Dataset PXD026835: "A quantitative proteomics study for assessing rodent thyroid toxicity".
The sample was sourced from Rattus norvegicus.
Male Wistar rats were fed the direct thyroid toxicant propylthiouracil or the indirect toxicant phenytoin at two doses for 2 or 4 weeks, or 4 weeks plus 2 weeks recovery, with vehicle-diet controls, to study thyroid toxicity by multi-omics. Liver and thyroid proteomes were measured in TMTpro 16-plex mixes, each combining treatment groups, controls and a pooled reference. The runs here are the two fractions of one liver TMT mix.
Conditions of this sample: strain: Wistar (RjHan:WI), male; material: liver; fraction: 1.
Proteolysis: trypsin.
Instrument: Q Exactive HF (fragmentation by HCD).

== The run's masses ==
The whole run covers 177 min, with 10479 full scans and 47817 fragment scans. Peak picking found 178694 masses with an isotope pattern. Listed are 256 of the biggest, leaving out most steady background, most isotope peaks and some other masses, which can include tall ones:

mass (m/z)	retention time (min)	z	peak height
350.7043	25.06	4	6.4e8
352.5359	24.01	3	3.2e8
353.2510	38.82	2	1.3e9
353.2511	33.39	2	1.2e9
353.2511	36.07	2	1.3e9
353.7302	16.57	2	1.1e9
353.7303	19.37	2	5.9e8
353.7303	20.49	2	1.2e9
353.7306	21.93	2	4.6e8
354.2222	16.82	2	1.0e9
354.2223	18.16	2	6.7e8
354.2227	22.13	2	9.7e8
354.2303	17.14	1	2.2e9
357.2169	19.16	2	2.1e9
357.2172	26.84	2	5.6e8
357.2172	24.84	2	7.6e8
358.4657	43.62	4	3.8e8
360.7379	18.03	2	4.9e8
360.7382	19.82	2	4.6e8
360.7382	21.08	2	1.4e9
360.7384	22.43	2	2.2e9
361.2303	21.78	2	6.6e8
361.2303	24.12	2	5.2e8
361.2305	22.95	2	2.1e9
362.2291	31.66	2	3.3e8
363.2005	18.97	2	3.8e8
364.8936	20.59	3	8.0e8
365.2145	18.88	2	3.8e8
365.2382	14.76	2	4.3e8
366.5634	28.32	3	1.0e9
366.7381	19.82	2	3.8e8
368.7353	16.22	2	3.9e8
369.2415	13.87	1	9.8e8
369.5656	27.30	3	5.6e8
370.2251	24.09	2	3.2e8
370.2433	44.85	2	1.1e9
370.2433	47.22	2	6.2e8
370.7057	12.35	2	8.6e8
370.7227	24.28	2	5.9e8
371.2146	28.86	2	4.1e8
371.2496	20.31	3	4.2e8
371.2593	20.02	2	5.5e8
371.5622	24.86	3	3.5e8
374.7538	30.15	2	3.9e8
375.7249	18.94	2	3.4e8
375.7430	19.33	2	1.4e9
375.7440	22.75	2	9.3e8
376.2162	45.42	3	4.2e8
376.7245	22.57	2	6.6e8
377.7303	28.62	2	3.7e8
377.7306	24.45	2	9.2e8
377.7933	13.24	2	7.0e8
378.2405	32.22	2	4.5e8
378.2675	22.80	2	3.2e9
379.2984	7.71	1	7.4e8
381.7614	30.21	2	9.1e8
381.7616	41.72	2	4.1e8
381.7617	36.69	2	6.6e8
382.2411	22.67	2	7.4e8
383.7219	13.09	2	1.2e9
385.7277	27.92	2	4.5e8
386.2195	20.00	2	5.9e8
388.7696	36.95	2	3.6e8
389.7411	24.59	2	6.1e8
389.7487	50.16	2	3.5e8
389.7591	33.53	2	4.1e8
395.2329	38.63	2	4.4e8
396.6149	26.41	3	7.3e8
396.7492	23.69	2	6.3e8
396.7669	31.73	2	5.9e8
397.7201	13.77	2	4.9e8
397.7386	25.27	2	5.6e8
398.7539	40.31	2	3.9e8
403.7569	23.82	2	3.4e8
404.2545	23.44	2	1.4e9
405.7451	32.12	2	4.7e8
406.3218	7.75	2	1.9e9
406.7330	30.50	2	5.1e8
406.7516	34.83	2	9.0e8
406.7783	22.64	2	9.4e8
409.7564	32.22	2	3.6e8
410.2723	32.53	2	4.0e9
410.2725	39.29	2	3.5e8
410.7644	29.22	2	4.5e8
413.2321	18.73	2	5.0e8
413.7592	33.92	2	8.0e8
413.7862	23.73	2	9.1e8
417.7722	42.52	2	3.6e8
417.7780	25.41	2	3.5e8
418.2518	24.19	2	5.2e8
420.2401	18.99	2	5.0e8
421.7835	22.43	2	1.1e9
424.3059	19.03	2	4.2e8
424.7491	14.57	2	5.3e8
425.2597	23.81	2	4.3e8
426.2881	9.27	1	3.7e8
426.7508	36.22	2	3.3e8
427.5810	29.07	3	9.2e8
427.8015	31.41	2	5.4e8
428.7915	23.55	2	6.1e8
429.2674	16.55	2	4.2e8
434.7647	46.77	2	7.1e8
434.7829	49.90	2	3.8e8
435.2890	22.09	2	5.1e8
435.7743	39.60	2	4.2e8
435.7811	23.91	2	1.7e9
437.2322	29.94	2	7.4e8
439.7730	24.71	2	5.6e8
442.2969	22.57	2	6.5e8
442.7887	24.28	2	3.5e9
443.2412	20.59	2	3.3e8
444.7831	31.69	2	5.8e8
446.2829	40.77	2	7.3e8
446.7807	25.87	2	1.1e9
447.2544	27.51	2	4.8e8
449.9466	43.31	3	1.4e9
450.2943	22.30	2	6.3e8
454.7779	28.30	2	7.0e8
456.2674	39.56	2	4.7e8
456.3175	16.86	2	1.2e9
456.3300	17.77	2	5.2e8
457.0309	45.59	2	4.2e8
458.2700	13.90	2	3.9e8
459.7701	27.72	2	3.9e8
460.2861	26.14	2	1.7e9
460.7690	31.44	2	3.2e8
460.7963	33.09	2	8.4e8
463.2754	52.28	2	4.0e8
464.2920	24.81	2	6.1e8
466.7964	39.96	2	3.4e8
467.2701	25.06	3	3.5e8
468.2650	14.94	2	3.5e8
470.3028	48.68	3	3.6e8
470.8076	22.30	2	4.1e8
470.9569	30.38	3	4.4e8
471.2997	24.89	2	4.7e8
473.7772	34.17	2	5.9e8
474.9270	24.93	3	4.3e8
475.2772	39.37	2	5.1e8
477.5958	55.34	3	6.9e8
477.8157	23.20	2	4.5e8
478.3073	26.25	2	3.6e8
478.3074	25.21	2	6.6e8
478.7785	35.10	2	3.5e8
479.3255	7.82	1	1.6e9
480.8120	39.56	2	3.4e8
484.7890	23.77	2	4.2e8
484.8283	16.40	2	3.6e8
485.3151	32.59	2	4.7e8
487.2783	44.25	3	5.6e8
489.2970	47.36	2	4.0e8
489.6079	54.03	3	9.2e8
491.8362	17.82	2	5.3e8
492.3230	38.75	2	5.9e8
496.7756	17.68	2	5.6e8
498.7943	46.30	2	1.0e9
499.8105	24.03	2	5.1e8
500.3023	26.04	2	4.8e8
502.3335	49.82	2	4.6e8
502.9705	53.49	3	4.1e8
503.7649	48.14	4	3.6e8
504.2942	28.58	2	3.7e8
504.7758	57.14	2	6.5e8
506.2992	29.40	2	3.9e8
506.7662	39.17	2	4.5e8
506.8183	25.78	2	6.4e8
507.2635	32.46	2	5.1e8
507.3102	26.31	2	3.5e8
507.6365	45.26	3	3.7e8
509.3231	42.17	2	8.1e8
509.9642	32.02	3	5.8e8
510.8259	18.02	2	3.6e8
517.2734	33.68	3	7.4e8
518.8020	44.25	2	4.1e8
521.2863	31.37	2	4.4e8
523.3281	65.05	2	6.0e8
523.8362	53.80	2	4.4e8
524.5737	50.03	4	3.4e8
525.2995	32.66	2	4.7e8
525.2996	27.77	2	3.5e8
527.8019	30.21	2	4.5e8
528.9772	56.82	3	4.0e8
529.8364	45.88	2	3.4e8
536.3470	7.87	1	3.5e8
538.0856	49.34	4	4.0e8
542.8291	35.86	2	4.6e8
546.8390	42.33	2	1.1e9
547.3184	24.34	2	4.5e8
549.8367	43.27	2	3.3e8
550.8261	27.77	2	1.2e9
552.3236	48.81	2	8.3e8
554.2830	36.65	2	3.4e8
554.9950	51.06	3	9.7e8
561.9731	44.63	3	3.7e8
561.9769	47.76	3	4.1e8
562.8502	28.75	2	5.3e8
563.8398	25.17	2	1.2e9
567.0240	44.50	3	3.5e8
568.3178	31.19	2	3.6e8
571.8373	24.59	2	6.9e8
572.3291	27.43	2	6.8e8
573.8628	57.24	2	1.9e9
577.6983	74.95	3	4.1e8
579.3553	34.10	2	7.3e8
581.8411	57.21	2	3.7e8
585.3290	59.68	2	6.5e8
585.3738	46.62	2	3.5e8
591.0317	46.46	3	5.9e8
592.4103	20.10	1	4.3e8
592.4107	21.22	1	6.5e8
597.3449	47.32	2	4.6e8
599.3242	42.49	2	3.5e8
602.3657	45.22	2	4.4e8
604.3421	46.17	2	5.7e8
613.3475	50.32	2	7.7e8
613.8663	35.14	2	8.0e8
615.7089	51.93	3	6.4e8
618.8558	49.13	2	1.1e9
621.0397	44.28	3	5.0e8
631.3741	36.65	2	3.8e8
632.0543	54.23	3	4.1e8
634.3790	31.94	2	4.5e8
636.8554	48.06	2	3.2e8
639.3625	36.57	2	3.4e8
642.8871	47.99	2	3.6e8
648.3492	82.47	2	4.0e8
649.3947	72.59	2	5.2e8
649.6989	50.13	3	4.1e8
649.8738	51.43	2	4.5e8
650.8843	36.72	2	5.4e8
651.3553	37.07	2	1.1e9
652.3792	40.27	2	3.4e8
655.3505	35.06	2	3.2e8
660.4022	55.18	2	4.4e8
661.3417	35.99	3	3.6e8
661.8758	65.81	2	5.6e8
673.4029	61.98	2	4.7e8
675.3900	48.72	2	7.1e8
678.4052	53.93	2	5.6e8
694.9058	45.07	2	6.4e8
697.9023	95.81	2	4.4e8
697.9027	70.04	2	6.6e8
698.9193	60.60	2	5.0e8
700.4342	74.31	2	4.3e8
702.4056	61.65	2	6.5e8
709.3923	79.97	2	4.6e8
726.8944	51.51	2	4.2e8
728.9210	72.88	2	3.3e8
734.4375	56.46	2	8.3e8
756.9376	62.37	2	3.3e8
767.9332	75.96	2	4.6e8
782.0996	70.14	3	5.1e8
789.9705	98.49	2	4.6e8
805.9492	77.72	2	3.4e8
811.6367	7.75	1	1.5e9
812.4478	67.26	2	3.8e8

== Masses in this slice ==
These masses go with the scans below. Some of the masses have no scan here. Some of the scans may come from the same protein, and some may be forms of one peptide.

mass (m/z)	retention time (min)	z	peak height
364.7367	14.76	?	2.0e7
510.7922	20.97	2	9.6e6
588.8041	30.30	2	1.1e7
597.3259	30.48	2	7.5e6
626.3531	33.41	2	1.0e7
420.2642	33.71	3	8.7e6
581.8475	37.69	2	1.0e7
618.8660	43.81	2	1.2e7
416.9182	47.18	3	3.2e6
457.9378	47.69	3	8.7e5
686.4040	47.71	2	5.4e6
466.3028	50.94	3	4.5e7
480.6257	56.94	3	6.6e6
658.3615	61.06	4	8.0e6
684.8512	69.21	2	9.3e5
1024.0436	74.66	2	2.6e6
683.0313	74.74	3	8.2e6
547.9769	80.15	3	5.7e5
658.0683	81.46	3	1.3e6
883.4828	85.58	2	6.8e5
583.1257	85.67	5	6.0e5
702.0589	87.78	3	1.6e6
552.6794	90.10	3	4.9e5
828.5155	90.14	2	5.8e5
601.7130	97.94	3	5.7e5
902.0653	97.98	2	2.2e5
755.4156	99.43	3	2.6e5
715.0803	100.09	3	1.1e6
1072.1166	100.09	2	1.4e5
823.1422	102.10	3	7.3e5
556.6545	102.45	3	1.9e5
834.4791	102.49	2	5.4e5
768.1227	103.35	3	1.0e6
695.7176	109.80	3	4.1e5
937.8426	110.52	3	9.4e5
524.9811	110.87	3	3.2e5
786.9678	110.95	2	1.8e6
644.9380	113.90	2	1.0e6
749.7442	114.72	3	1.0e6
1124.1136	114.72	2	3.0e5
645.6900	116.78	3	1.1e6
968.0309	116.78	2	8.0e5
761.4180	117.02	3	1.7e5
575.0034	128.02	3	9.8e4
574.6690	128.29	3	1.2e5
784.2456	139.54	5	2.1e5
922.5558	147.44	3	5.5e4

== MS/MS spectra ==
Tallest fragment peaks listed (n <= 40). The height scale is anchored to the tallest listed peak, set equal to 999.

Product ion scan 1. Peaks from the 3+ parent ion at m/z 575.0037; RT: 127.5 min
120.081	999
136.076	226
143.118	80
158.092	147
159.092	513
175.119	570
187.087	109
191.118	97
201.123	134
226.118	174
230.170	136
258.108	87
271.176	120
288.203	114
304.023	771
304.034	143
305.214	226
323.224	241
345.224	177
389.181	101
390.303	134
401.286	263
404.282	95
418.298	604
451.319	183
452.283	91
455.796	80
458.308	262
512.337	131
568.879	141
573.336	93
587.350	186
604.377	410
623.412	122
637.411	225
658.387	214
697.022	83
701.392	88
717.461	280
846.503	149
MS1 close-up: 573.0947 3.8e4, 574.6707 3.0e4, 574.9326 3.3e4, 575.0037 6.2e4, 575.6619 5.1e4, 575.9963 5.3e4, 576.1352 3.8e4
Putative peptide: [TMTpro]-IWLEAFAADLLR isolated at M+1
Certainty: 0.99
From: Interferon-gamma-inducible GTPase Ifgga3 protein (Ifgga2l1, Q5FVQ6)
Marked peaks:
- y1, 175.119
- y2, 288.203
- y3, 401.286
- y5, 587.350
- y6, 658.387
- b1, 418.298
- b2, 604.377
- b3, 717.461
- b4, 846.503
- y1-NH3, 158.092
- y2-NH3, 271.176
- a1, 390.303
- int AAD, 258.108
- immonium F, 120.081
- immonium W, 159.092
- intact tag, 305.214

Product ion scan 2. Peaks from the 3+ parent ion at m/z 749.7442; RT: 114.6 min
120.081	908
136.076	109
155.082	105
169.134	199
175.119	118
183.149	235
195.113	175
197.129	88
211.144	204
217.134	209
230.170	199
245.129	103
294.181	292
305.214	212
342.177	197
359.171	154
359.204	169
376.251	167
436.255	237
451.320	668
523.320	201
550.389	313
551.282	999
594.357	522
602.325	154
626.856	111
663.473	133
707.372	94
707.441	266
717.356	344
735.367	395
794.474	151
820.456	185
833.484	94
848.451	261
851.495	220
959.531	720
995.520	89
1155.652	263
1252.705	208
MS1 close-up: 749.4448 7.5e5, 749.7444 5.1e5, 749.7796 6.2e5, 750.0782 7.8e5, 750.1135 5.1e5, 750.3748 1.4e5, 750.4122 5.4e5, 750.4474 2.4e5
Putative peptide: [TMTpro]-MDPSLFPPVPLFSGVPSR
Certainty: 0.99
From: Mannosyl-oligosaccharide glucosidase (Mogs, O88941)
Marked peaks:
- y1, 175.119
- y3, 359.204
- y6, 602.325
- y9, 959.531
- y11, 1155.652
- y12, 1252.705
- y12^2+, 626.856
- b1, 436.255
- b2, 551.282
- b4, 735.367
- b5, 848.451
- b6, 995.520
- y3-NH3, 342.177
- b4-H2O, 717.356
- a4, 707.372
- a5, 820.456
- int PV-CO, 169.134
- int PL-CO, 183.149
- int PP, 195.113
- int PV, 197.129
- int PL, 211.144
- int FP-CO, 217.134
- int FP, 245.129
- int PPV, 294.181
- immonium F, 120.081
- intact tag, 305.214
Probably mixed in: [TMTpro]-AFAISGPFNVQFLVK[TMTpro]/3 at m/z 749.45, with y1 451.320, b2 523.320, y2 550.389, b3 594.357, y3 663.473, b4 707.441, b5 794.474, b6 851.495

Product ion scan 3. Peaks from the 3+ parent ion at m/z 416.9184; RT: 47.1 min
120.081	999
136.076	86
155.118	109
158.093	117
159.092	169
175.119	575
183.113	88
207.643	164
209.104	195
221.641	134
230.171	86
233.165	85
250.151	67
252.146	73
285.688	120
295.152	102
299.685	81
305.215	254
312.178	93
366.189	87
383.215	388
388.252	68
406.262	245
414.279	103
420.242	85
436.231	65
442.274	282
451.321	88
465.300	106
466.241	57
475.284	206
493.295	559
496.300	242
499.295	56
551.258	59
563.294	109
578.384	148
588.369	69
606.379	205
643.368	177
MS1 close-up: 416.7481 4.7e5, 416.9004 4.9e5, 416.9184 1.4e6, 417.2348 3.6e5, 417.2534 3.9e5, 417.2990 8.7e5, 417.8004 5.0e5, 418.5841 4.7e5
Putative peptide: [TMTpro]-TSIFIAHR
Certainty: 0.99
From: Iron-sulfur clusters transporter ABCB7, mitochondrial (Abcb7, Q704E8)
Marked peaks:
- y1, 175.119
- y2, 312.178
- y3, 383.215
- y4, 496.300
- y5, 643.368
- b1, 406.262
- b2, 493.295
- b3, 606.379
- y1-NH3, 158.093
- y2-NH3, 295.152
- y3-NH3, 366.189
- b2-H2O, 475.284
- b3-H2O, 588.369
- a2, 465.300
- a3, 578.384
- int AH, 209.104
- immonium F, 120.081
- intact tag, 305.215

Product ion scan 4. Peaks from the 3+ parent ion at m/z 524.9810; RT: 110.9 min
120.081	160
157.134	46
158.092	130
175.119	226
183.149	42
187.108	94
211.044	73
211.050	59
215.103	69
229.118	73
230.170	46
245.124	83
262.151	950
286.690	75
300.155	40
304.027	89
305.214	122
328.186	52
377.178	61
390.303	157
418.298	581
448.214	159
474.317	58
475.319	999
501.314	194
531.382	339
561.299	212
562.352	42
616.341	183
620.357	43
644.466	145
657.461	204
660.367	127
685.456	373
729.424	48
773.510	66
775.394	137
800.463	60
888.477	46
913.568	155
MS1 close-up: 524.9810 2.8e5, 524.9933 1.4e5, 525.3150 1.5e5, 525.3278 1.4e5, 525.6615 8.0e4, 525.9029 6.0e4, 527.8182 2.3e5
Putative peptide: [TMTpro]-LGPLLDVLADSR
Certainty: 0.99
From: Mannosyl-oligosaccharide glucosidase (Mogs, O88941)
Marked peaks:
- y1, 175.119
- y2, 262.151
- y3, 377.178
- y4, 448.214
- y5, 561.299
- y6, 660.367
- y7, 775.394
- y8, 888.477
- b1, 418.298
- b2, 475.319
- b4, 685.456
- b6, 913.568
- y1-NH3, 158.092
- y2-NH3, 245.124
- a1, 390.303
- a4, 657.461
- int DV-CO, 187.108
- int DV, 215.103
- int LD, 229.118
- int LAD, 300.155
- int LDV, 328.186
- intact tag, 305.214
Probably mixed in: [TMTpro]-LLLEALDVNIR/3 at m/z 524.99, with y4 501.314, b2 531.382, y5 616.341, b3 644.466, y6 729.424, b4 773.510, y7 800.463

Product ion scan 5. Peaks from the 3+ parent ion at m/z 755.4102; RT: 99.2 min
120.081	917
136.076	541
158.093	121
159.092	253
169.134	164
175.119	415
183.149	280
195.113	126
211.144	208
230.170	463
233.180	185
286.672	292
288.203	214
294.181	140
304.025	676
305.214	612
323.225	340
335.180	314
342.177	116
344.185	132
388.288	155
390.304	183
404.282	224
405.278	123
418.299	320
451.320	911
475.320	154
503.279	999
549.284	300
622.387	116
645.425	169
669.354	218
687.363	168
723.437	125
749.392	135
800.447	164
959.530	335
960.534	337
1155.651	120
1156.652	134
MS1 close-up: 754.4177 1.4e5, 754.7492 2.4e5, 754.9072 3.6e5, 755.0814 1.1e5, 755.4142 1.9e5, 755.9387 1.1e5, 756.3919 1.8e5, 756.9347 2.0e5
Putative peptide: [TMTpro]-M[Oxidation]DPSLFPPVPLFSGVPSR isolated at M+1
Certainty: 0.70
From: Mannosyl-oligosaccharide glucosidase (Mogs, O88941), if the peptide is right
Marked peaks:
- y1, 175.119
- y7, 749.392
- y9, 959.530
- y11, 1155.651
- y15^2+, 800.447
- y1-NH3, 158.093
- y3-NH3, 342.177
- b2-CH4SO, 503.279
- b4-CH4SO, 687.363
- immonium F, 120.081
- intact tag, 305.214
- y9 13C, 960.534
- y11 13C, 1156.652

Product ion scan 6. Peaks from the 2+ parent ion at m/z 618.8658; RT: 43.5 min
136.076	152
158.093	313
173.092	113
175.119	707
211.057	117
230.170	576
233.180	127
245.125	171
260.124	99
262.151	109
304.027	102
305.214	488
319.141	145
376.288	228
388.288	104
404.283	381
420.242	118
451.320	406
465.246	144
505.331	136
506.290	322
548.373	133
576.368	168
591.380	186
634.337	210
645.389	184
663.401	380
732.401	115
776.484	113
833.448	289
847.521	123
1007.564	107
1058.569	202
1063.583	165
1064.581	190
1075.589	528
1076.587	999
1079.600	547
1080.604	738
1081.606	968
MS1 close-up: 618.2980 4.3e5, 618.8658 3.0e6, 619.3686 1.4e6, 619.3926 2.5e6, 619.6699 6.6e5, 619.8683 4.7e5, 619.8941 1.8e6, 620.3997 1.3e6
Putative peptide: [TMTpro]-VTASLAQSR
Certainty: 0.99
From: Band 3 anion transport protein (Slc4a1, P23562)
Marked peaks:
- y1, 175.119
- y2, 262.151
- y7, 732.401
- y8, 833.448
- b1, 404.283
- b2, 505.331
- b3, 576.368
- b4, 663.401
- b5, 776.484
- b6, 847.521
- y1-NH3, 158.093
- y2-NH3, 245.125
- b4-H2O, 645.389
- a1, 376.288
- a3, 548.373
- int TAS, 260.124
- intact tag, 305.214

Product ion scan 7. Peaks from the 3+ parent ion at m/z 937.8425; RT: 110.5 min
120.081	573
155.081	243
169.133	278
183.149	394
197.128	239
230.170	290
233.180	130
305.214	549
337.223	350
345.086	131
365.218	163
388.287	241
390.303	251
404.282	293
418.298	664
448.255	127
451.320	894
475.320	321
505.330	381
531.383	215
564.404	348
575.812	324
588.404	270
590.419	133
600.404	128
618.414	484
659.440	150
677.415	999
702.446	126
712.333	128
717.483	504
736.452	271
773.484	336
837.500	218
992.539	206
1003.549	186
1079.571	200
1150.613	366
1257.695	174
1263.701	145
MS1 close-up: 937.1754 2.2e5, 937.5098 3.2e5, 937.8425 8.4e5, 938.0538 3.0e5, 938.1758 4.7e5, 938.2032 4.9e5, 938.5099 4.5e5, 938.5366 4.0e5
Putative peptide: [TMTpro]-LSLVC[Carbamidomethyl]DSAPGPITMDLTGDLK[TMTpro]
Certainty: 0.99
From: Rho GDP dissociation inhibitor beta (Arhgdib, A0A8I5ZXI2)
Marked peaks:
- y1, 451.320
- y2, 564.404
- y4, 736.452
- y5, 837.500
- b1, 418.298
- b2, 505.330
- b3, 618.414
- b4, 717.483
- b6, 992.539
- b7, 1079.571
- b8, 1150.613
- b3-H2O, 600.404
- a1, 390.303
- a3, 590.419
- int PG, 155.081
- int PGPI, 365.218
- intact tag, 305.214

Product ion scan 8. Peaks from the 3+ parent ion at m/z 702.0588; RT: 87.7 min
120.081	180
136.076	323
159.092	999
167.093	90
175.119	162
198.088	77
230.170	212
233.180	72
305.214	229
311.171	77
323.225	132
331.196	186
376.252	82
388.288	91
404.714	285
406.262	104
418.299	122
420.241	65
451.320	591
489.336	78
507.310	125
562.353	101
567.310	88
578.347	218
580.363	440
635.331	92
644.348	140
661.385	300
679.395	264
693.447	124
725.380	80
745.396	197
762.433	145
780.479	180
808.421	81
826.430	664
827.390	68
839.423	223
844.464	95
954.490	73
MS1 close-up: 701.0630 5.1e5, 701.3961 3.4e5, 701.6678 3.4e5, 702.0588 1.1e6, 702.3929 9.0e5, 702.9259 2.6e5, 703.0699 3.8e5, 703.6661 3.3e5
Putative peptide: [TMTpro]-TTATM[Oxidation]WALQSIEK[TMTpro]
Certainty: 0.99
From: Transmembrane protein 205 (Tmem205, A6JNV8)
Marked peaks:
- y1, 451.320
- y2, 580.363
- y3, 693.447
- y4, 780.479
- b1, 406.262
- b2, 507.310
- b3, 578.347
- b4, 679.395
- b5, 826.430
- y2-H2O, 562.353
- b4-H2O, 661.385
- b5-CH4SO, 762.433
- b5-H2O, 808.421
- immonium W, 159.092
- intact tag, 305.214

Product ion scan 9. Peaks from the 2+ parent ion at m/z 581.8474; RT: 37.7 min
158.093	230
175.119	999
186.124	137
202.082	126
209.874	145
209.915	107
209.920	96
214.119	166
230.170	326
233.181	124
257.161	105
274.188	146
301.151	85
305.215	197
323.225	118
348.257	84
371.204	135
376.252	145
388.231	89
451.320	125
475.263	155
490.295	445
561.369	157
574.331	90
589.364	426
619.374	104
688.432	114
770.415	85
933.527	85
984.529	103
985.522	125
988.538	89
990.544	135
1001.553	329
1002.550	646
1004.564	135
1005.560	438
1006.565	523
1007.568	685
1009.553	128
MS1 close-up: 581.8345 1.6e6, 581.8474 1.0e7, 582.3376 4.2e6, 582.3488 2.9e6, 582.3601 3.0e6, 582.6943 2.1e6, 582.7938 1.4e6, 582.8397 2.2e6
Putative peptide: [TMTpro]-ANVVSNVR
Certainty: 0.99
From: Mannosyl-oligosaccharide glucosidase (Mogs, O88941)
Marked peaks:
- y1, 175.119
- y2, 274.188
- y3, 388.231
- y4, 475.263
- y5, 574.331
- b1, 376.252
- b2, 490.295
- b3, 589.364
- b4, 688.432
- y1-NH3, 158.093
- y2-NH3, 257.161
- y3-NH3, 371.204
- y7-NH3, 770.415
- a1, 348.257
- a3, 561.369
- int VSN, 301.151
- intact tag, 305.215

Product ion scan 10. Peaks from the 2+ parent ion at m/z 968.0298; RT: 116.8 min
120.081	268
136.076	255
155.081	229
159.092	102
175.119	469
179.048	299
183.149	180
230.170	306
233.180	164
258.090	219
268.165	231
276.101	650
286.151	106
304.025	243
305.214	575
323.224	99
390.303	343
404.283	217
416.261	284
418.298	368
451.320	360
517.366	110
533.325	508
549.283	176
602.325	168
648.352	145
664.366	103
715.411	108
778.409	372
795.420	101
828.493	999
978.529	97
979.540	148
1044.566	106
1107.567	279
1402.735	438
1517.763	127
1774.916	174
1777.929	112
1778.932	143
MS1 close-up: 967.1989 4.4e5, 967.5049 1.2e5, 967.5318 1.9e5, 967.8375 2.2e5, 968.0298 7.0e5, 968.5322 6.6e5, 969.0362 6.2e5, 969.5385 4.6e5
Putative peptide: [TMTpro]-IDMNLTDLLGELQR
Certainty: 0.99
From: Protein transport protein SEC23 (Sec23a, F7F6X6)
Marked peaks:
- y1, 175.119
- y3, 416.261
- y5, 602.325
- y6, 715.411
- y7, 828.493
- y9, 1044.566
- y12, 1402.735
- y13, 1517.763
- b1, 418.298
- b2, 533.325
- b3, 664.366
- b4, 778.409
- b7, 1107.567
- y2-NH3, 286.151
- a1, 390.303
- intact tag, 305.214

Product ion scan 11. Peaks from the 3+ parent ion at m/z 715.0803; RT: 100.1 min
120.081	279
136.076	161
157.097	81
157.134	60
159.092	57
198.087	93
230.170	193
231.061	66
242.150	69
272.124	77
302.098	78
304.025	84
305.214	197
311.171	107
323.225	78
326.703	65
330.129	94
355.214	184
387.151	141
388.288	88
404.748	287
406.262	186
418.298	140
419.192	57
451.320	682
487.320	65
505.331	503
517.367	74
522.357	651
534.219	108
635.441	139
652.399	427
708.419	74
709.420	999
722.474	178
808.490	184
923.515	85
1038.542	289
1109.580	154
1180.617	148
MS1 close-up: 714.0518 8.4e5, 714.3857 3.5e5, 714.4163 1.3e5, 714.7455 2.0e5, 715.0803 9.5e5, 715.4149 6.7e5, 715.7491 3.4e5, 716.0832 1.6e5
Putative peptide: [TMTpro]-TVFGVDDAALQSLAK[TMTpro]
Certainty: 0.99
From: Interferon-gamma-inducible GTPase Ifgga3 protein (Ifgga2l1, Q5FVQ6)
Marked peaks:
- y1, 451.320
- y2, 522.357
- y3, 635.441
- y4, 722.474
- b1, 406.262
- b2, 505.331
- b3, 652.399
- b4, 709.420
- b5, 808.490
- b6, 923.515
- b7, 1038.542
- b8, 1109.580
- b9, 1180.617
- b2-H2O, 487.320
- int GV, 157.097
- int DD, 231.061
- int LQ, 242.150
- int GVD, 272.124
- int DDA, 302.098
- int VDD, 330.129
- int GVDD, 387.151
- int FGVD, 419.192
- immonium F, 120.081
- intact tag, 305.214

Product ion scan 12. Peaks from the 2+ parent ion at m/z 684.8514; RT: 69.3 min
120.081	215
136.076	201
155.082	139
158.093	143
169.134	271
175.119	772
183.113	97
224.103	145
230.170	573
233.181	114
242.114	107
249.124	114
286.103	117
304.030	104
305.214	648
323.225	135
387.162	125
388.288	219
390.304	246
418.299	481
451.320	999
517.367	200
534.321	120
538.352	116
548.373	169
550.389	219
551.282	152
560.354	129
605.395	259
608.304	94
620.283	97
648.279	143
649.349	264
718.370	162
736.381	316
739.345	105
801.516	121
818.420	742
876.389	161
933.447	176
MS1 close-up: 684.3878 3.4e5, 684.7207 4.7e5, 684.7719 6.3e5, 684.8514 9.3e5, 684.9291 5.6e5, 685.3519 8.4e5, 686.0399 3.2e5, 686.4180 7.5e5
Putative peptide: [TMTpro]-MN[Deamidated]GMLLNDR
Certainty: 0.99
From: Polyadenylate-binding protein 1 (Pabpc1, Q9EPH8)
Marked peaks:
- y1, 175.119
- y7, 818.420
- y8, 933.447
- b2, 551.282
- b3, 608.304
- b4, 739.345
- y1-NH3, 158.093
- y3-NH3, 387.162
- intact tag, 305.214

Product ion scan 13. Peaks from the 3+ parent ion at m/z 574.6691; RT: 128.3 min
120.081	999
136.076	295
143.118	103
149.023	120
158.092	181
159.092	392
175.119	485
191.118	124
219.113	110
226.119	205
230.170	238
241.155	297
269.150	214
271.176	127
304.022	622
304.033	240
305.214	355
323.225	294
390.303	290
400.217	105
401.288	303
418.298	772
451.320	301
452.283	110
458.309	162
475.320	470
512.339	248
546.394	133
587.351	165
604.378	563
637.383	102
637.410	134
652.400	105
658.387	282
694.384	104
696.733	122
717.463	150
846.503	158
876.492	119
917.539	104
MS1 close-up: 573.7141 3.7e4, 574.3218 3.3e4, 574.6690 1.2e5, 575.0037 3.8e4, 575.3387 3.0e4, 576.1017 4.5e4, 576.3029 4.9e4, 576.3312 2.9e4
Putative peptide: [TMTpro]-IWLEAFAADLLR
Certainty: 0.99
From: Interferon-gamma-inducible GTPase Ifgga3 protein (Ifgga2l1, Q5FVQ6)
Marked peaks:
- y1, 175.119
- y3, 401.288
- y5, 587.351
- y6, 658.387
- y8, 876.492
- b1, 418.298
- b2, 604.378
- b3, 717.463
- b4, 846.503
- b5, 917.539
- y1-NH3, 158.092
- y2-NH3, 271.176
- a1, 390.303
- int AF-CO, 191.118
- int AF, 219.113
- immonium F, 120.081
- immonium W, 159.092
- intact tag, 305.214

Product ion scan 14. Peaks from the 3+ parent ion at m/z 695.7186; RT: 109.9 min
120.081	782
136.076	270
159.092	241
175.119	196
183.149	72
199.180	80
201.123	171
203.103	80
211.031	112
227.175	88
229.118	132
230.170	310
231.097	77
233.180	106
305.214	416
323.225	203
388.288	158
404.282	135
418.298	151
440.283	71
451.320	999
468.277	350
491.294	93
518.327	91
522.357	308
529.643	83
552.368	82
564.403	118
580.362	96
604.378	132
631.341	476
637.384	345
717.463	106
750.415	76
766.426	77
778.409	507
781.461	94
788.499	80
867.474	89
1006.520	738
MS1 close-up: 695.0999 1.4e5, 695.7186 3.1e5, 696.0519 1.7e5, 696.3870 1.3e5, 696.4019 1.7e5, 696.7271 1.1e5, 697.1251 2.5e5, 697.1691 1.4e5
Putative peptide: [TMTpro]-YYFLDIVTEDAK[TMTpro]
Certainty: 0.99
From: Interferon-gamma-inducible GTPase Ifgga3 protein (Ifgga2l1, Q5FVQ6)
Marked peaks:
- y1, 451.320
- y2, 522.357
- y3, 637.384
- y4, 766.426
- y5, 867.474
- b1, 468.277
- b2, 631.341
- b3, 778.409
- b5, 1006.520
- a1, 440.283
- a3, 750.415
- int VT, 201.123
- int TE-CO, 203.103
- int LD, 229.118
- int TE, 231.097
- immonium F, 120.081
- immonium Y, 136.076
- intact tag, 305.214

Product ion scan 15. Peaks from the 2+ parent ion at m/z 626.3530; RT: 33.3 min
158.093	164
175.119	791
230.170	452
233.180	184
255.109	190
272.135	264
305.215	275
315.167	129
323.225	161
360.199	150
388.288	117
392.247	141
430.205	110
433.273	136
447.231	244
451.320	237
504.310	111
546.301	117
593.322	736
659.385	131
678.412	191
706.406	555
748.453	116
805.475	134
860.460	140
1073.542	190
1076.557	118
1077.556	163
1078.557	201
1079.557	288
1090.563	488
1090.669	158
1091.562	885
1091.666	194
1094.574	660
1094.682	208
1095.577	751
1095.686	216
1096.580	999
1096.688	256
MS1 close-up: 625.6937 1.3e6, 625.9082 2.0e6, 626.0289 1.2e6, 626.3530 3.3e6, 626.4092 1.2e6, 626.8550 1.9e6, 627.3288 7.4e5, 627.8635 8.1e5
Putative peptide: [TMTpro]-SSNLVSANR
Certainty: 0.99
From: Antithrombin-III (rCG_45963, A6ID68)
Marked peaks:
- y1, 175.119
- y3, 360.199
- y4, 447.231
- y5, 546.301
- y6, 659.385
- y8, 860.460
- b1, 392.247
- b3, 593.322
- b4, 706.406
- b5, 805.475
- y1-NH3, 158.093
- y2-NH3, 272.135
- y4-NH3, 430.205
- a4, 678.412
- int SNL, 315.167
- intact tag, 305.215

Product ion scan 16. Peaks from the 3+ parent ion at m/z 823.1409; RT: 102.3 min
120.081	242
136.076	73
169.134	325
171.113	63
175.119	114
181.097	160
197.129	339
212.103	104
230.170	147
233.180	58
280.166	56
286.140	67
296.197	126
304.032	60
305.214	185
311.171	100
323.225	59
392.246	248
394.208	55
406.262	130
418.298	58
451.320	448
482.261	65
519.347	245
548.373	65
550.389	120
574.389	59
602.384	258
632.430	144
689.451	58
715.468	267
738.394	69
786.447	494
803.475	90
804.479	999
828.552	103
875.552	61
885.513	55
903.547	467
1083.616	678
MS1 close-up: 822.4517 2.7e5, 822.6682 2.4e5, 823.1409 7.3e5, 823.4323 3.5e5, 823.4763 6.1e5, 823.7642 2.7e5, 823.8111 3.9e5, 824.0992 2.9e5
Putative peptide: [TMTpro]-TLLGDVPVVADPTVPNVTVTR
Certainty: 0.99
From: Rho GDP dissociation inhibitor beta (Arhgdib, A0A8I5ZXI2)
Marked peaks:
- y1, 175.119
- y7, 786.447
- y8, 885.513
- y10, 1083.616
- b1, 406.262
- b2, 519.347
- b3, 632.430
- b4, 689.451
- b5, 804.479
- b6, 903.547
- a6, 875.552
- int VP-CO, 169.134
- int LG, 171.113
- int VP, 197.129
- int PN, 212.103
- int LGD, 286.140
- int VPV, 296.197
- int VPN, 311.171
- int PVVAD, 482.261
- intact tag, 305.214

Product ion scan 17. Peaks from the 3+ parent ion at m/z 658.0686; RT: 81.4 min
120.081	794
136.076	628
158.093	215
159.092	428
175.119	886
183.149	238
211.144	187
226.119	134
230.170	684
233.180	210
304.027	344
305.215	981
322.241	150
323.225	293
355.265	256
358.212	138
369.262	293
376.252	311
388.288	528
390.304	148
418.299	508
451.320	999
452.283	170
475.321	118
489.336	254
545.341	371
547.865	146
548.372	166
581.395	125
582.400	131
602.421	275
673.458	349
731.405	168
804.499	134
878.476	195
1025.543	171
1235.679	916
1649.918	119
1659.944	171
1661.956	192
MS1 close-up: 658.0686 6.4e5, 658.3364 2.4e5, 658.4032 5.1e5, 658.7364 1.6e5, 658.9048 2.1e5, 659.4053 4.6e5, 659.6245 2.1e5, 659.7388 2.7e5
Putative peptide: [TMTpro]-K[TMTpro]PLFFGEGTVLR
Certainty: 0.99
From: Cytosolic purine 5'-nucleotidase (Nt5c2, D3ZMY7)
Marked peaks:
- y1, 175.119
- y5, 545.341
- y7, 731.405
- y8, 878.476
- y9, 1025.543
- y11, 1235.679
- b1^2+, 369.262
- b4^2+, 547.865
- y1-NH3, 158.093
- int PLF, 358.212
- immonium F, 120.081
- intact tag, 305.215

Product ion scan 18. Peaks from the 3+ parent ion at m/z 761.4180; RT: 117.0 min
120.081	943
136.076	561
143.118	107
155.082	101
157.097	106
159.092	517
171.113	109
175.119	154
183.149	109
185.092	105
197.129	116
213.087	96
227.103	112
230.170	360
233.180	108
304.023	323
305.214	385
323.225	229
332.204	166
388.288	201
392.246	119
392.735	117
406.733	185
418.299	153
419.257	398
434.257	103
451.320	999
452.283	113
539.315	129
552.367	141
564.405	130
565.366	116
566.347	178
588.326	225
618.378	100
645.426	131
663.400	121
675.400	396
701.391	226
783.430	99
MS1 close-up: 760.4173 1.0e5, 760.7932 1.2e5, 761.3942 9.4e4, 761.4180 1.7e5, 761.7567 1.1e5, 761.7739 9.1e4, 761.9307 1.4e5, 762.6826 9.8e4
Putative peptide: [TMTpro]-EALGHWLGLLNADGWIGR
Certainty: 0.90
From: Mannosyl-oligosaccharide glucosidase (Mogs, O88941)
Marked peaks:
- y1, 175.119
- y5, 588.326
- b1, 434.257
- b3, 618.378
- b4, 675.400
- b5^2+, 406.733
- immonium W, 159.092
- intact tag, 305.214

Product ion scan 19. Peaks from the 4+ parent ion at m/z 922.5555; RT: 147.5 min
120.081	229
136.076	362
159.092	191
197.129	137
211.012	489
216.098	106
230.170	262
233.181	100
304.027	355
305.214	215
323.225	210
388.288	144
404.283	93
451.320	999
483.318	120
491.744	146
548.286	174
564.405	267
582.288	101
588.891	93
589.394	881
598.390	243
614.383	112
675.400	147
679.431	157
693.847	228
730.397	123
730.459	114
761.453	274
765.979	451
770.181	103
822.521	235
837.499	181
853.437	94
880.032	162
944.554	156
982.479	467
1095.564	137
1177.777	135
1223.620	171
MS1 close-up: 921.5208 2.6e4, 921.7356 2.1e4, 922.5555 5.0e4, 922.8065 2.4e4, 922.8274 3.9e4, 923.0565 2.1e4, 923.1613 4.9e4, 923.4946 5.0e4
Putative peptide: [TMTpro]-IK[TMTpro]DVIPQGAIDELTALVLVNTIYFK[TMTpro] isolated at M+1
Certainty: 0.90
From: Antithrombin-III (rCG_45963, A6ID68)
Marked peaks:
- y1, 451.320
- y2, 598.390
- y3, 761.453
- b3^2+, 483.318
- b5, 1177.777
- b5^2+, 589.394
- b8^2+, 730.459
- b9^2+, 765.979
- b10^2+, 822.521
- b11^2+, 880.032
- b12^2+, 944.554
- int NT, 216.098
- int PQGAID, 582.288
- immonium F, 120.081
- immonium Y, 136.076
- intact tag, 305.214

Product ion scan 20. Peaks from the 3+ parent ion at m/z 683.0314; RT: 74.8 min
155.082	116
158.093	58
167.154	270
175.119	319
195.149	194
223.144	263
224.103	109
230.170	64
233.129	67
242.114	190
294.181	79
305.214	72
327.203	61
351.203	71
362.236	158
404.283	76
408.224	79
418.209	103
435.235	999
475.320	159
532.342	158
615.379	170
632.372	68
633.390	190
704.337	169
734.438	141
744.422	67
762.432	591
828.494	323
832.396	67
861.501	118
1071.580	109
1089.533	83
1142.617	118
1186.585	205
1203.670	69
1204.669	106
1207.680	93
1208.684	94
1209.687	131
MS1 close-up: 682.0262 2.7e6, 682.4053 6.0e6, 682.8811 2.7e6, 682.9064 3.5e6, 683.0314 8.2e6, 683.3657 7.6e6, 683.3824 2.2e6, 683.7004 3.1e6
Putative peptide: [TMTpro]-GLGTEVPGSLQGPDPYR
Certainty: 0.99
From: Transmembrane protein 205 (Tmem205, A6JNV8)
Marked peaks:
- y1, 175.119
- y3, 435.235
- y6, 704.337
- y7, 832.396
- y10, 1089.533
- y11, 1186.585
- b1, 362.236
- b2, 475.320
- b3, 532.342
- b4, 633.390
- b5, 762.432
- b6, 861.501
- y1-NH3, 158.093
- y3-NH3, 418.209
- b4-H2O, 615.379
- b5-H2O, 744.422
- a5, 734.438
- int PG, 155.082
- int PGS-H2O, 224.103
- int PGS, 242.114
- intact tag, 305.214

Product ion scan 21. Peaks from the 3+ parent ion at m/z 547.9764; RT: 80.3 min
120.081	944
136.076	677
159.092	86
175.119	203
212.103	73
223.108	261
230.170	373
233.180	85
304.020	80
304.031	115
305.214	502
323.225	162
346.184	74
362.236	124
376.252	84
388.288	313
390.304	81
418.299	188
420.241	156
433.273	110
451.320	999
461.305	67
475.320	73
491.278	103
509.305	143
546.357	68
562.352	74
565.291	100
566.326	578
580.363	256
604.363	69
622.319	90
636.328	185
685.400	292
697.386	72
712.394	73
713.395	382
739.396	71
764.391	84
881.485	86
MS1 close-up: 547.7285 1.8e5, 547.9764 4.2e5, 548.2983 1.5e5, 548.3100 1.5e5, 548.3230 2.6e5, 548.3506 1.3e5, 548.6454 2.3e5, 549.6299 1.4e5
Putative peptide: [TMTpro]-GFGFVSYEK[TMTpro]
Certainty: 0.99
From: a variant or close relative of Polyadenylate-binding protein 1 (Pabpc1, Q9EPH8)
Marked peaks:
- y1, 451.320
- y2, 580.363
- b1, 362.236
- b2, 509.305
- b3, 566.326
- b4, 713.395
- y2-H2O, 562.352
- b6-H2O, 881.485
- a4, 685.400
- immonium F, 120.081
- immonium Y, 136.076
- intact tag, 305.214

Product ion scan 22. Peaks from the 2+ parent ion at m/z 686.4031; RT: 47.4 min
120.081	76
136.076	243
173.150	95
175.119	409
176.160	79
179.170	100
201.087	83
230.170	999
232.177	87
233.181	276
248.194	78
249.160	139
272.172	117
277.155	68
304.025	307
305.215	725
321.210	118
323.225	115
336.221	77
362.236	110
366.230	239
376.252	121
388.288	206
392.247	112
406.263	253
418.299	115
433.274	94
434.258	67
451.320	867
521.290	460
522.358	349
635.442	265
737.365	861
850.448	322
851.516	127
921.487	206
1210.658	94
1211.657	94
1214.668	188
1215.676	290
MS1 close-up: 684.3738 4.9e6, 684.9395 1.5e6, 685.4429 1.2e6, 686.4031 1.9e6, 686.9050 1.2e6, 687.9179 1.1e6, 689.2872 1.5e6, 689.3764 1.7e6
Putative peptide: [TMTpro]-TDTDLAK[TMTpro]
Certainty: 0.99
From: Interferon-gamma-inducible GTPase Ifgga3 protein (Ifgga2l1, Q5FVQ6)
Marked peaks:
- y1, 451.320
- y2, 522.358
- y3, 635.442
- y5, 851.516
- b1, 406.263
- b2, 521.290
- b4, 737.365
- b5, 850.448
- b6, 921.487
- intact tag, 305.215

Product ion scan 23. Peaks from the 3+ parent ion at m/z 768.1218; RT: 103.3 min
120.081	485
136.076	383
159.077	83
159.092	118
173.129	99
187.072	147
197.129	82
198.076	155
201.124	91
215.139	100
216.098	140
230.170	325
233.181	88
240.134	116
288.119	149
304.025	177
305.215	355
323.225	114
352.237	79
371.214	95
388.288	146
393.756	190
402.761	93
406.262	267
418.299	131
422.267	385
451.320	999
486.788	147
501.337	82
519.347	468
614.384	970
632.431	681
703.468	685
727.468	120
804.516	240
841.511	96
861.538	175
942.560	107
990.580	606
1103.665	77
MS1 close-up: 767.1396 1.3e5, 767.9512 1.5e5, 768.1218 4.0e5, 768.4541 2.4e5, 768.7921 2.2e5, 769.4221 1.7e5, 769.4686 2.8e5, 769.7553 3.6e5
Putative peptide: [TMTpro]-TILATGELGSLTNIYK[TMTpro]
Certainty: 0.99
From: deoxyribose-phosphate aldolase (Dera, F1M1H0)
Marked peaks:
- y1, 451.320
- y2, 614.384
- y3, 727.468
- y4, 841.511
- y5, 942.560
- b1, 406.262
- b2, 519.347
- b3, 632.431
- b4, 703.468
- b5, 804.516
- b6, 861.538
- b7, 990.580
- b8, 1103.665
- b2-H2O, 501.337
- int TG, 159.077
- int SL-CO, 173.129
- int GE, 187.072
- int LT-H2O, 197.129
- int SL, 201.124
- int LT, 215.139
- int TN, 216.098
- int TGE, 288.119
- immonium Y, 136.076
- intact tag, 305.215

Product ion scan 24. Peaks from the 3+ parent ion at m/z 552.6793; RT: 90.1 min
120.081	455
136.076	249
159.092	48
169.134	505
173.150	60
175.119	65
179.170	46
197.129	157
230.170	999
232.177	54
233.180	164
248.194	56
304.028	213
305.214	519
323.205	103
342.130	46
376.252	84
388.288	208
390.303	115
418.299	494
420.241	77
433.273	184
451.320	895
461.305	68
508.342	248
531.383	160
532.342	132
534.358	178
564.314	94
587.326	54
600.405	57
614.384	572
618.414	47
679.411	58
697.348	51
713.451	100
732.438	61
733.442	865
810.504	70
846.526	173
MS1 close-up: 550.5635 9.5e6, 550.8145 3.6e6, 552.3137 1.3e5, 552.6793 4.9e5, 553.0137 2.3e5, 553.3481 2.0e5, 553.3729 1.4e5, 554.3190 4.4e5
Putative peptide: [TMTpro]-LISDLPVYK[TMTpro]
Certainty: 0.99
From: Interferon-gamma-inducible GTPase Ifgga3 protein (Ifgga2l1, Q5FVQ6)
Marked peaks:
- y1, 451.320
- y2, 614.384
- y3, 713.451
- y4, 810.504
- b1, 418.299
- b2, 531.383
- b3, 618.414
- b4, 733.442
- b5, 846.526
- b3-H2O, 600.405
- a1, 390.303
- int PV-CO, 169.134
- int PV, 197.129
- immonium Y, 136.076
- intact tag, 305.214

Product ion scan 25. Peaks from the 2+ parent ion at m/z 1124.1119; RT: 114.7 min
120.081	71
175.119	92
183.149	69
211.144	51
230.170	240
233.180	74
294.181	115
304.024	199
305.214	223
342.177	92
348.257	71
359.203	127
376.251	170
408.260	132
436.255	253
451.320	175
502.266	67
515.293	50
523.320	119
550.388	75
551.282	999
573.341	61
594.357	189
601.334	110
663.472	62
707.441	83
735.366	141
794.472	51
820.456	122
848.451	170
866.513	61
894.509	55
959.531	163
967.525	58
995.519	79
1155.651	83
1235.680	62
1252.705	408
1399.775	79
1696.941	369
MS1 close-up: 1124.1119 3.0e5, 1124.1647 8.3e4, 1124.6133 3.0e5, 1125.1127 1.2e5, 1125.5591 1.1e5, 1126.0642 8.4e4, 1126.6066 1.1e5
The same neutral mass as scan 2, in a different charge state and at about the same time. The peaks in common include that scan's b4, b5, b6, y1, y3, y9, y11 and y12.
Putative peptide: [TMTpro]-MDPSLFPPVPLFSGVPSR
Certainty: 0.99
From: Mannosyl-oligosaccharide glucosidase (Mogs, O88941)
Marked peaks:
- y1, 175.119
- y3, 359.203
- y5, 515.293
- y9, 959.531
- y11, 1155.651
- y12, 1252.705
- y13, 1399.775
- y16, 1696.941
- b1, 436.255
- b2, 551.282
- b4, 735.366
- b5, 848.451
- b6, 995.519
- y3-NH3, 342.177
- y12-NH3, 1235.680
- a1, 408.260
- a5, 820.456
- a6, 967.525
- int PL-CO, 183.149
- int PL, 211.144
- int PPV, 294.181
- int PLFSG, 502.266
- int PLFSGV, 601.334
- immonium F, 120.081
- intact tag, 305.214

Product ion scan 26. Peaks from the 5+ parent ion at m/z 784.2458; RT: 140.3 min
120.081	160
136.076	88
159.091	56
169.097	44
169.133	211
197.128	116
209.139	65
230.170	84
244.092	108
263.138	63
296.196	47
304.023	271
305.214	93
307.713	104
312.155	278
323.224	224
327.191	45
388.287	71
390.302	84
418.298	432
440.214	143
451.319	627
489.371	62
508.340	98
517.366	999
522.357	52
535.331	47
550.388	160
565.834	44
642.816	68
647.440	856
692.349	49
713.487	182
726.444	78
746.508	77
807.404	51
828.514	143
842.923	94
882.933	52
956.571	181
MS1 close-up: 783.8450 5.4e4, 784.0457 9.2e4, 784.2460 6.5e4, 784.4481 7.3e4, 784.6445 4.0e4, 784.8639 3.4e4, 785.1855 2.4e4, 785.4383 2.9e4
Putative peptide: no peptide assigned

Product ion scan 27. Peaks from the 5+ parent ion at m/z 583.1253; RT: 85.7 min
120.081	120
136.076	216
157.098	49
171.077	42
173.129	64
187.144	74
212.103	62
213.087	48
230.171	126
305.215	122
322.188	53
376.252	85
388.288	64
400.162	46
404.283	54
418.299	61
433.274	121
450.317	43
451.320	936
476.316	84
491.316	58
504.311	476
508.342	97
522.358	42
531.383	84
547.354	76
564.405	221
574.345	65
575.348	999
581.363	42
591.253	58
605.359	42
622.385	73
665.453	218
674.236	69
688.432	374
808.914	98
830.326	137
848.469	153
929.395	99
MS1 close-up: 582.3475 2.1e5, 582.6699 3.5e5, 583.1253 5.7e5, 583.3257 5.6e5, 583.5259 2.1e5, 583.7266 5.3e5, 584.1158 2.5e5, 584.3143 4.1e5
Putative peptide: not identified

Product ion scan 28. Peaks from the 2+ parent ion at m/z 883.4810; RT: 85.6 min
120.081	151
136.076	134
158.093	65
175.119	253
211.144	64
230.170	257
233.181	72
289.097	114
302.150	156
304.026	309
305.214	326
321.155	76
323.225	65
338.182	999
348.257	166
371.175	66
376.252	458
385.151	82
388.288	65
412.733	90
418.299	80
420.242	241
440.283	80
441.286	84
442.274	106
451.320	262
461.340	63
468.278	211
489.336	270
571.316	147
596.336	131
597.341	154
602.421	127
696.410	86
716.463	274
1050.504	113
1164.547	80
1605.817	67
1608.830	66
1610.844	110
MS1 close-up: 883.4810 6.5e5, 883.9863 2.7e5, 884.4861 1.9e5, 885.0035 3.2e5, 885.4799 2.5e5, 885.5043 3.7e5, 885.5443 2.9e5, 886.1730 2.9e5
Putative peptide: [TMTpro]-AILNPLC[Carbamidomethyl]QVDYR
Certainty: 0.99
From: a variant or close relative of Protein transport protein SEC23 (Sec23a, F7F6X6)
Marked peaks:
- y1, 175.119
- y2, 338.182
- y8, 1050.504
- y9, 1164.547
- b1, 376.252
- b2, 489.336
- b3, 602.421
- b4, 716.463
- y1-NH3, 158.093
- y2-NH3, 321.155
- a1, 348.257
- a2, 461.340
- int PL, 211.144
- int C[Carbamidomethyl]Q, 289.097
- int PLC[Carbamidomethyl], 371.175
- immonium Y, 136.076
- intact tag, 305.214

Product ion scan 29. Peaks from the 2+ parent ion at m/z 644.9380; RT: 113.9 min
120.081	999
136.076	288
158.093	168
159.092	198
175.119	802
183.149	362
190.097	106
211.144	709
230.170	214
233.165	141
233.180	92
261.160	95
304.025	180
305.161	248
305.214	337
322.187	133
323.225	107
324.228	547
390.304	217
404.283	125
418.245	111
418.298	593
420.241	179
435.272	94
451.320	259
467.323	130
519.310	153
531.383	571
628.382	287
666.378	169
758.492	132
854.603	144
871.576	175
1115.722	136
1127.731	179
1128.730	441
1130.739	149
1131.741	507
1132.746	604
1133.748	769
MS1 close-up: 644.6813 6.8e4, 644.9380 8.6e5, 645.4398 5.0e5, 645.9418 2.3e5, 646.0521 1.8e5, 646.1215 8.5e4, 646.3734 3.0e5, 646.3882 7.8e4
Putative peptide: [TMTpro]-LLLPLIFR
Certainty: 0.99
From: Band 3 anion transport protein (Slc4a1, P23562)
Marked peaks:
- y1, 175.119
- y2, 322.187
- y3, 435.272
- y6, 758.492
- y7, 871.576
- b1, 418.298
- b2, 531.383
- b5, 854.603
- y1-NH3, 158.093
- y2-NH3, 305.161
- y3-NH3, 418.245
- y5-NH3, 628.382
- a1, 390.304
- int LLP, 324.228
- immonium F, 120.081
- intact tag, 305.214

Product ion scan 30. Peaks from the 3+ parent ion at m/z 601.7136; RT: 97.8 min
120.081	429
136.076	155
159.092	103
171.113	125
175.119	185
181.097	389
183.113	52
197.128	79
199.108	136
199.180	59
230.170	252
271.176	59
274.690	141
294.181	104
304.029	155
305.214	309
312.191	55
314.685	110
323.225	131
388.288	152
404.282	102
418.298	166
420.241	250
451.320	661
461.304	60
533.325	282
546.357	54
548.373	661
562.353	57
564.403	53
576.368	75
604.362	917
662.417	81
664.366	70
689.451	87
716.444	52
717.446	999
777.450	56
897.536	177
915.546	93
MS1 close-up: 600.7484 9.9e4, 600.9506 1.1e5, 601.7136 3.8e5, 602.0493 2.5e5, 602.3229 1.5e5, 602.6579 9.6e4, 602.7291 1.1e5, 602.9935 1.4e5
Putative peptide: [TMTpro]-DLALPTLLNPK[TMTpro]
Certainty: 0.99
From: Mannosyl-oligosaccharide glucosidase (Mogs, O88941)
Marked peaks:
- y1, 451.320
- y2, 548.373
- y2^2+, 274.690
- y3, 662.417
- b1, 420.241
- b2, 533.325
- b3, 604.362
- b4, 717.446
- b6, 915.546
- b6-H2O, 897.536
- a3, 576.368
- a4, 689.451
- int PT-CO, 171.113
- int PT-H2O, 181.097
- int PT, 199.108
- int LPT-H2O, 294.181
- int LPT, 312.191
- intact tag, 305.214

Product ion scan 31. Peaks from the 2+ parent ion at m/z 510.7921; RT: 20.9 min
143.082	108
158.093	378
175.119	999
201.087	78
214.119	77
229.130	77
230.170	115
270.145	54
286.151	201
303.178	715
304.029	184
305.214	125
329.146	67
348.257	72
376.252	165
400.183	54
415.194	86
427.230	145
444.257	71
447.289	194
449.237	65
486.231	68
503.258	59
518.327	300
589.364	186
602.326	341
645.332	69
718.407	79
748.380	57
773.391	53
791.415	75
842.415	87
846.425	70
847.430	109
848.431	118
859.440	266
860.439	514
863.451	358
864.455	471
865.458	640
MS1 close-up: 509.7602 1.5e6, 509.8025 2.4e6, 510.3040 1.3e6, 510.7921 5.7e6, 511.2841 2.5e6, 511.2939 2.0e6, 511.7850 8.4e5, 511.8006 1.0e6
Putative peptide: [TMTpro]-AAAAEGAR
Certainty: 0.99
From: Mannosyl-oligosaccharide glucosidase (Mogs, O88941)
Marked peaks:
- y1, 175.119
- y3, 303.178
- y5, 503.258
- y7, 645.332
- b1, 376.252
- b2, 447.289
- b3, 518.327
- b4, 589.364
- b5, 718.407
- y1-NH3, 158.093
- y2-NH3, 229.130
- y3-NH3, 286.151
- y4-NH3, 415.194
- y5-NH3, 486.231
- a1, 348.257
- int AA, 143.082
- int AE, 201.087
- int AAA, 214.119
- int AAEG, 329.146
- intact tag, 305.214

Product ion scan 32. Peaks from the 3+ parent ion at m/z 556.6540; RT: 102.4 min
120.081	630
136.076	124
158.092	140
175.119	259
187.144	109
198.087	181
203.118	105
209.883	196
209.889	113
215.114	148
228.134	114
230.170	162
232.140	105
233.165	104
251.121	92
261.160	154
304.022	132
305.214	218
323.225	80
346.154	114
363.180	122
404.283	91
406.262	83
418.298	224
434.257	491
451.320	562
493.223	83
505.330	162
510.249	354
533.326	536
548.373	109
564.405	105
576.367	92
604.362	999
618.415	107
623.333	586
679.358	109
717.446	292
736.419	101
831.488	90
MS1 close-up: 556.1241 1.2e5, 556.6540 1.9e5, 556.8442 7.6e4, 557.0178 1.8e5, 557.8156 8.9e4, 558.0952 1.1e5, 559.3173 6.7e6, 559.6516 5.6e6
Putative peptide: [TMTpro]-EVALNTIIFMGR
Certainty: 0.99
From: Antithrombin-III (rCG_45963, A6ID68)
Marked peaks:
- y1, 175.119
- y2, 232.140
- y3, 363.180
- y4, 510.249
- y5, 623.333
- y6, 736.419
- b1, 434.257
- b2, 533.326
- b3, 604.362
- b4, 717.446
- b5, 831.488
- y1-NH3, 158.092
- y2-NH3, 215.114
- y3-NH3, 346.154
- y4-NH3, 493.223
- a1, 406.262
- a2, 505.330
- a3, 576.367
- int LN, 228.134
- int IF-CO, 233.165
- int IF, 261.160
- immonium F, 120.081
- intact tag, 305.214

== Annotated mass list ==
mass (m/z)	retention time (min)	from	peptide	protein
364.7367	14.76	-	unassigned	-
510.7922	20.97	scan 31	[TMTpro]-AAAAEGAR	Mogs
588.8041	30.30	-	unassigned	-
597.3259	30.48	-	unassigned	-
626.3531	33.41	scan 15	[TMTpro]-SSNLVSANR	Antithrombin-III (A6ID68)
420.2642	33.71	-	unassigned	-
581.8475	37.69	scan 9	[TMTpro]-ANVVSNVR	Mogs
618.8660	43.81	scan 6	[TMTpro]-VTASLAQSR	Slc4a1
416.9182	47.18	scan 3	[TMTpro]-TSIFIAHR	Abcb7
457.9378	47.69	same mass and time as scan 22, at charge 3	[TMTpro]-TDTDLAK[TMTpro]	Ifgga2l1
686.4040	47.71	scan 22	[TMTpro]-TDTDLAK[TMTpro]	Ifgga2l1
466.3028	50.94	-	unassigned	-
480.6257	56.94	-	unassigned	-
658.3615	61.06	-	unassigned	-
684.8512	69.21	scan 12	[TMTpro]-MN[Deamidated]GMLLNDR	Pabpc1
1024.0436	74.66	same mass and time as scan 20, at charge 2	[TMTpro]-GLGTEVPGSLQGPDPYR	Tmem205
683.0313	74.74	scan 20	[TMTpro]-GLGTEVPGSLQGPDPYR	Tmem205
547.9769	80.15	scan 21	[TMTpro]-GFGFVSYEK[TMTpro]	a variant or close relative of Pabpc1
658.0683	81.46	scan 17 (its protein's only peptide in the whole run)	[TMTpro]-K[TMTpro]PLFFGEGTVLR	Nt5c2 (rests on one peptide)
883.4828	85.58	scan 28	[TMTpro]-AILNPLC[Carbamidomethyl]QVDYR	a variant or close relative of Sec23a
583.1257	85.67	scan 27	unassigned	-
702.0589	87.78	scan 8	[TMTpro]-TTATM[Oxidation]WALQSIEK[TMTpro]	Tmem205
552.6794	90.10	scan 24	[TMTpro]-LISDLPVYK[TMTpro]	Ifgga2l1
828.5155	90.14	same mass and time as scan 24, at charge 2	[TMTpro]-LISDLPVYK[TMTpro]	Ifgga2l1
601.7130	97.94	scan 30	[TMTpro]-DLALPTLLNPK[TMTpro]	Mogs
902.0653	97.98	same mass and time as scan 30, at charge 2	[TMTpro]-DLALPTLLNPK[TMTpro]	Mogs
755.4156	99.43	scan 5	[TMTpro]-M[Oxidation]DPSLFPPVPLFSGVPSR isolated at M+1 (uncertain)	Mogs, if the peptide is right
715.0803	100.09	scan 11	[TMTpro]-TVFGVDDAALQSLAK[TMTpro]	Ifgga2l1
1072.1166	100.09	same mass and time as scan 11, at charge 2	[TMTpro]-TVFGVDDAALQSLAK[TMTpro]	Ifgga2l1
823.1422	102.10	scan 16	[TMTpro]-TLLGDVPVVADPTVPNVTVTR	Arhgdib
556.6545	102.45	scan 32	[TMTpro]-EVALNTIIFMGR	Antithrombin-III (A6ID68)
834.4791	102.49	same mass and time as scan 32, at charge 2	[TMTpro]-EVALNTIIFMGR	Antithrombin-III (A6ID68)
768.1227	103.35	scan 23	[TMTpro]-TILATGELGSLTNIYK[TMTpro]	Dera
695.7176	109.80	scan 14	[TMTpro]-YYFLDIVTEDAK[TMTpro]	Ifgga2l1
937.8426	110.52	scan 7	[TMTpro]-LSLVC[Carbamidomethyl]DSAPGPITMDLTGDLK[TMTpro]	Arhgdib
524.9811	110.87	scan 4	[TMTpro]-LGPLLDVLADSR	Mogs
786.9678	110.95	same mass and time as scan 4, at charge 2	[TMTpro]-LGPLLDVLADSR	Mogs
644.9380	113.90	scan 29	[TMTpro]-LLLPLIFR	Slc4a1
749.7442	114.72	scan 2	[TMTpro]-MDPSLFPPVPLFSGVPSR	Mogs
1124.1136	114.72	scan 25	[TMTpro]-MDPSLFPPVPLFSGVPSR	Mogs
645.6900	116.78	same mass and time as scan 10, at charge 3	[TMTpro]-IDMNLTDLLGELQR	Sec23a
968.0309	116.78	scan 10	[TMTpro]-IDMNLTDLLGELQR	Sec23a
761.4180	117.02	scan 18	[TMTpro]-EALGHWLGLLNADGWIGR	Mogs
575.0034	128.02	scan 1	[TMTpro]-IWLEAFAADLLR isolated at M+1	Ifgga2l1
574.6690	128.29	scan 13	[TMTpro]-IWLEAFAADLLR	Ifgga2l1
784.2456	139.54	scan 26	unassigned	-
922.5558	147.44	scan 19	[TMTpro]-IK[TMTpro]DVIPQGAIDELTALVLVNTIYFK[TMTpro] isolated at M+1	Antithrombin-III (A6ID68)

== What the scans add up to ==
- Scans 1, 11, 13, 14, 22 and 24: 5 peptides of Interferon-gamma-inducible GTPase Ifgga3 protein (Ifgga2l1, Q5FVQ6). These scans cover residues 162-168, 246-254, 281-292, 317-331 and 391-402 of its 417 residues.
- Scans 2, 4, 9, 18, 25, 30 and 31: 6 peptides of Mannosyl-oligosaccharide glucosidase (Mogs, O88941). These scans cover residues 10-17, 421-438, 466-483, 563-573, 706-717 and 786-793 of its 834 residues. Scan 5 may belong here too.
- Scans 6 and 29: 2 peptides of Band 3 anion transport protein (Slc4a1, P23562). These scans cover residues 309-317 and 888-895 of its 927 residues.
- Scans 7 and 16: 2 peptides of Rho GDP dissociation inhibitor beta (Arhgdib, A0A8I5ZXI2). These scans cover residues 93-134 of its 243 residues.
- Scans 8 and 20: 2 peptides of Transmembrane protein 205 (Tmem205, A6JNV8). These scans cover residues 110-122 and 125-141 of its 189 residues.
- Scans 10 and 28: 2 peptides of Protein transport protein SEC23 (Sec23a, F7F6X6) or of its close relatives.
- Scans 12 and 21: 2 peptides of Polyadenylate-binding protein 1 (Pabpc1, Q9EPH8) or of its close relatives.
- Scans 15, 19 and 32: 3 peptides of Antithrombin-III (rCG_45963, A6ID68). These scans cover residues 138-146, 199-223 and 415-426 of its 433 residues.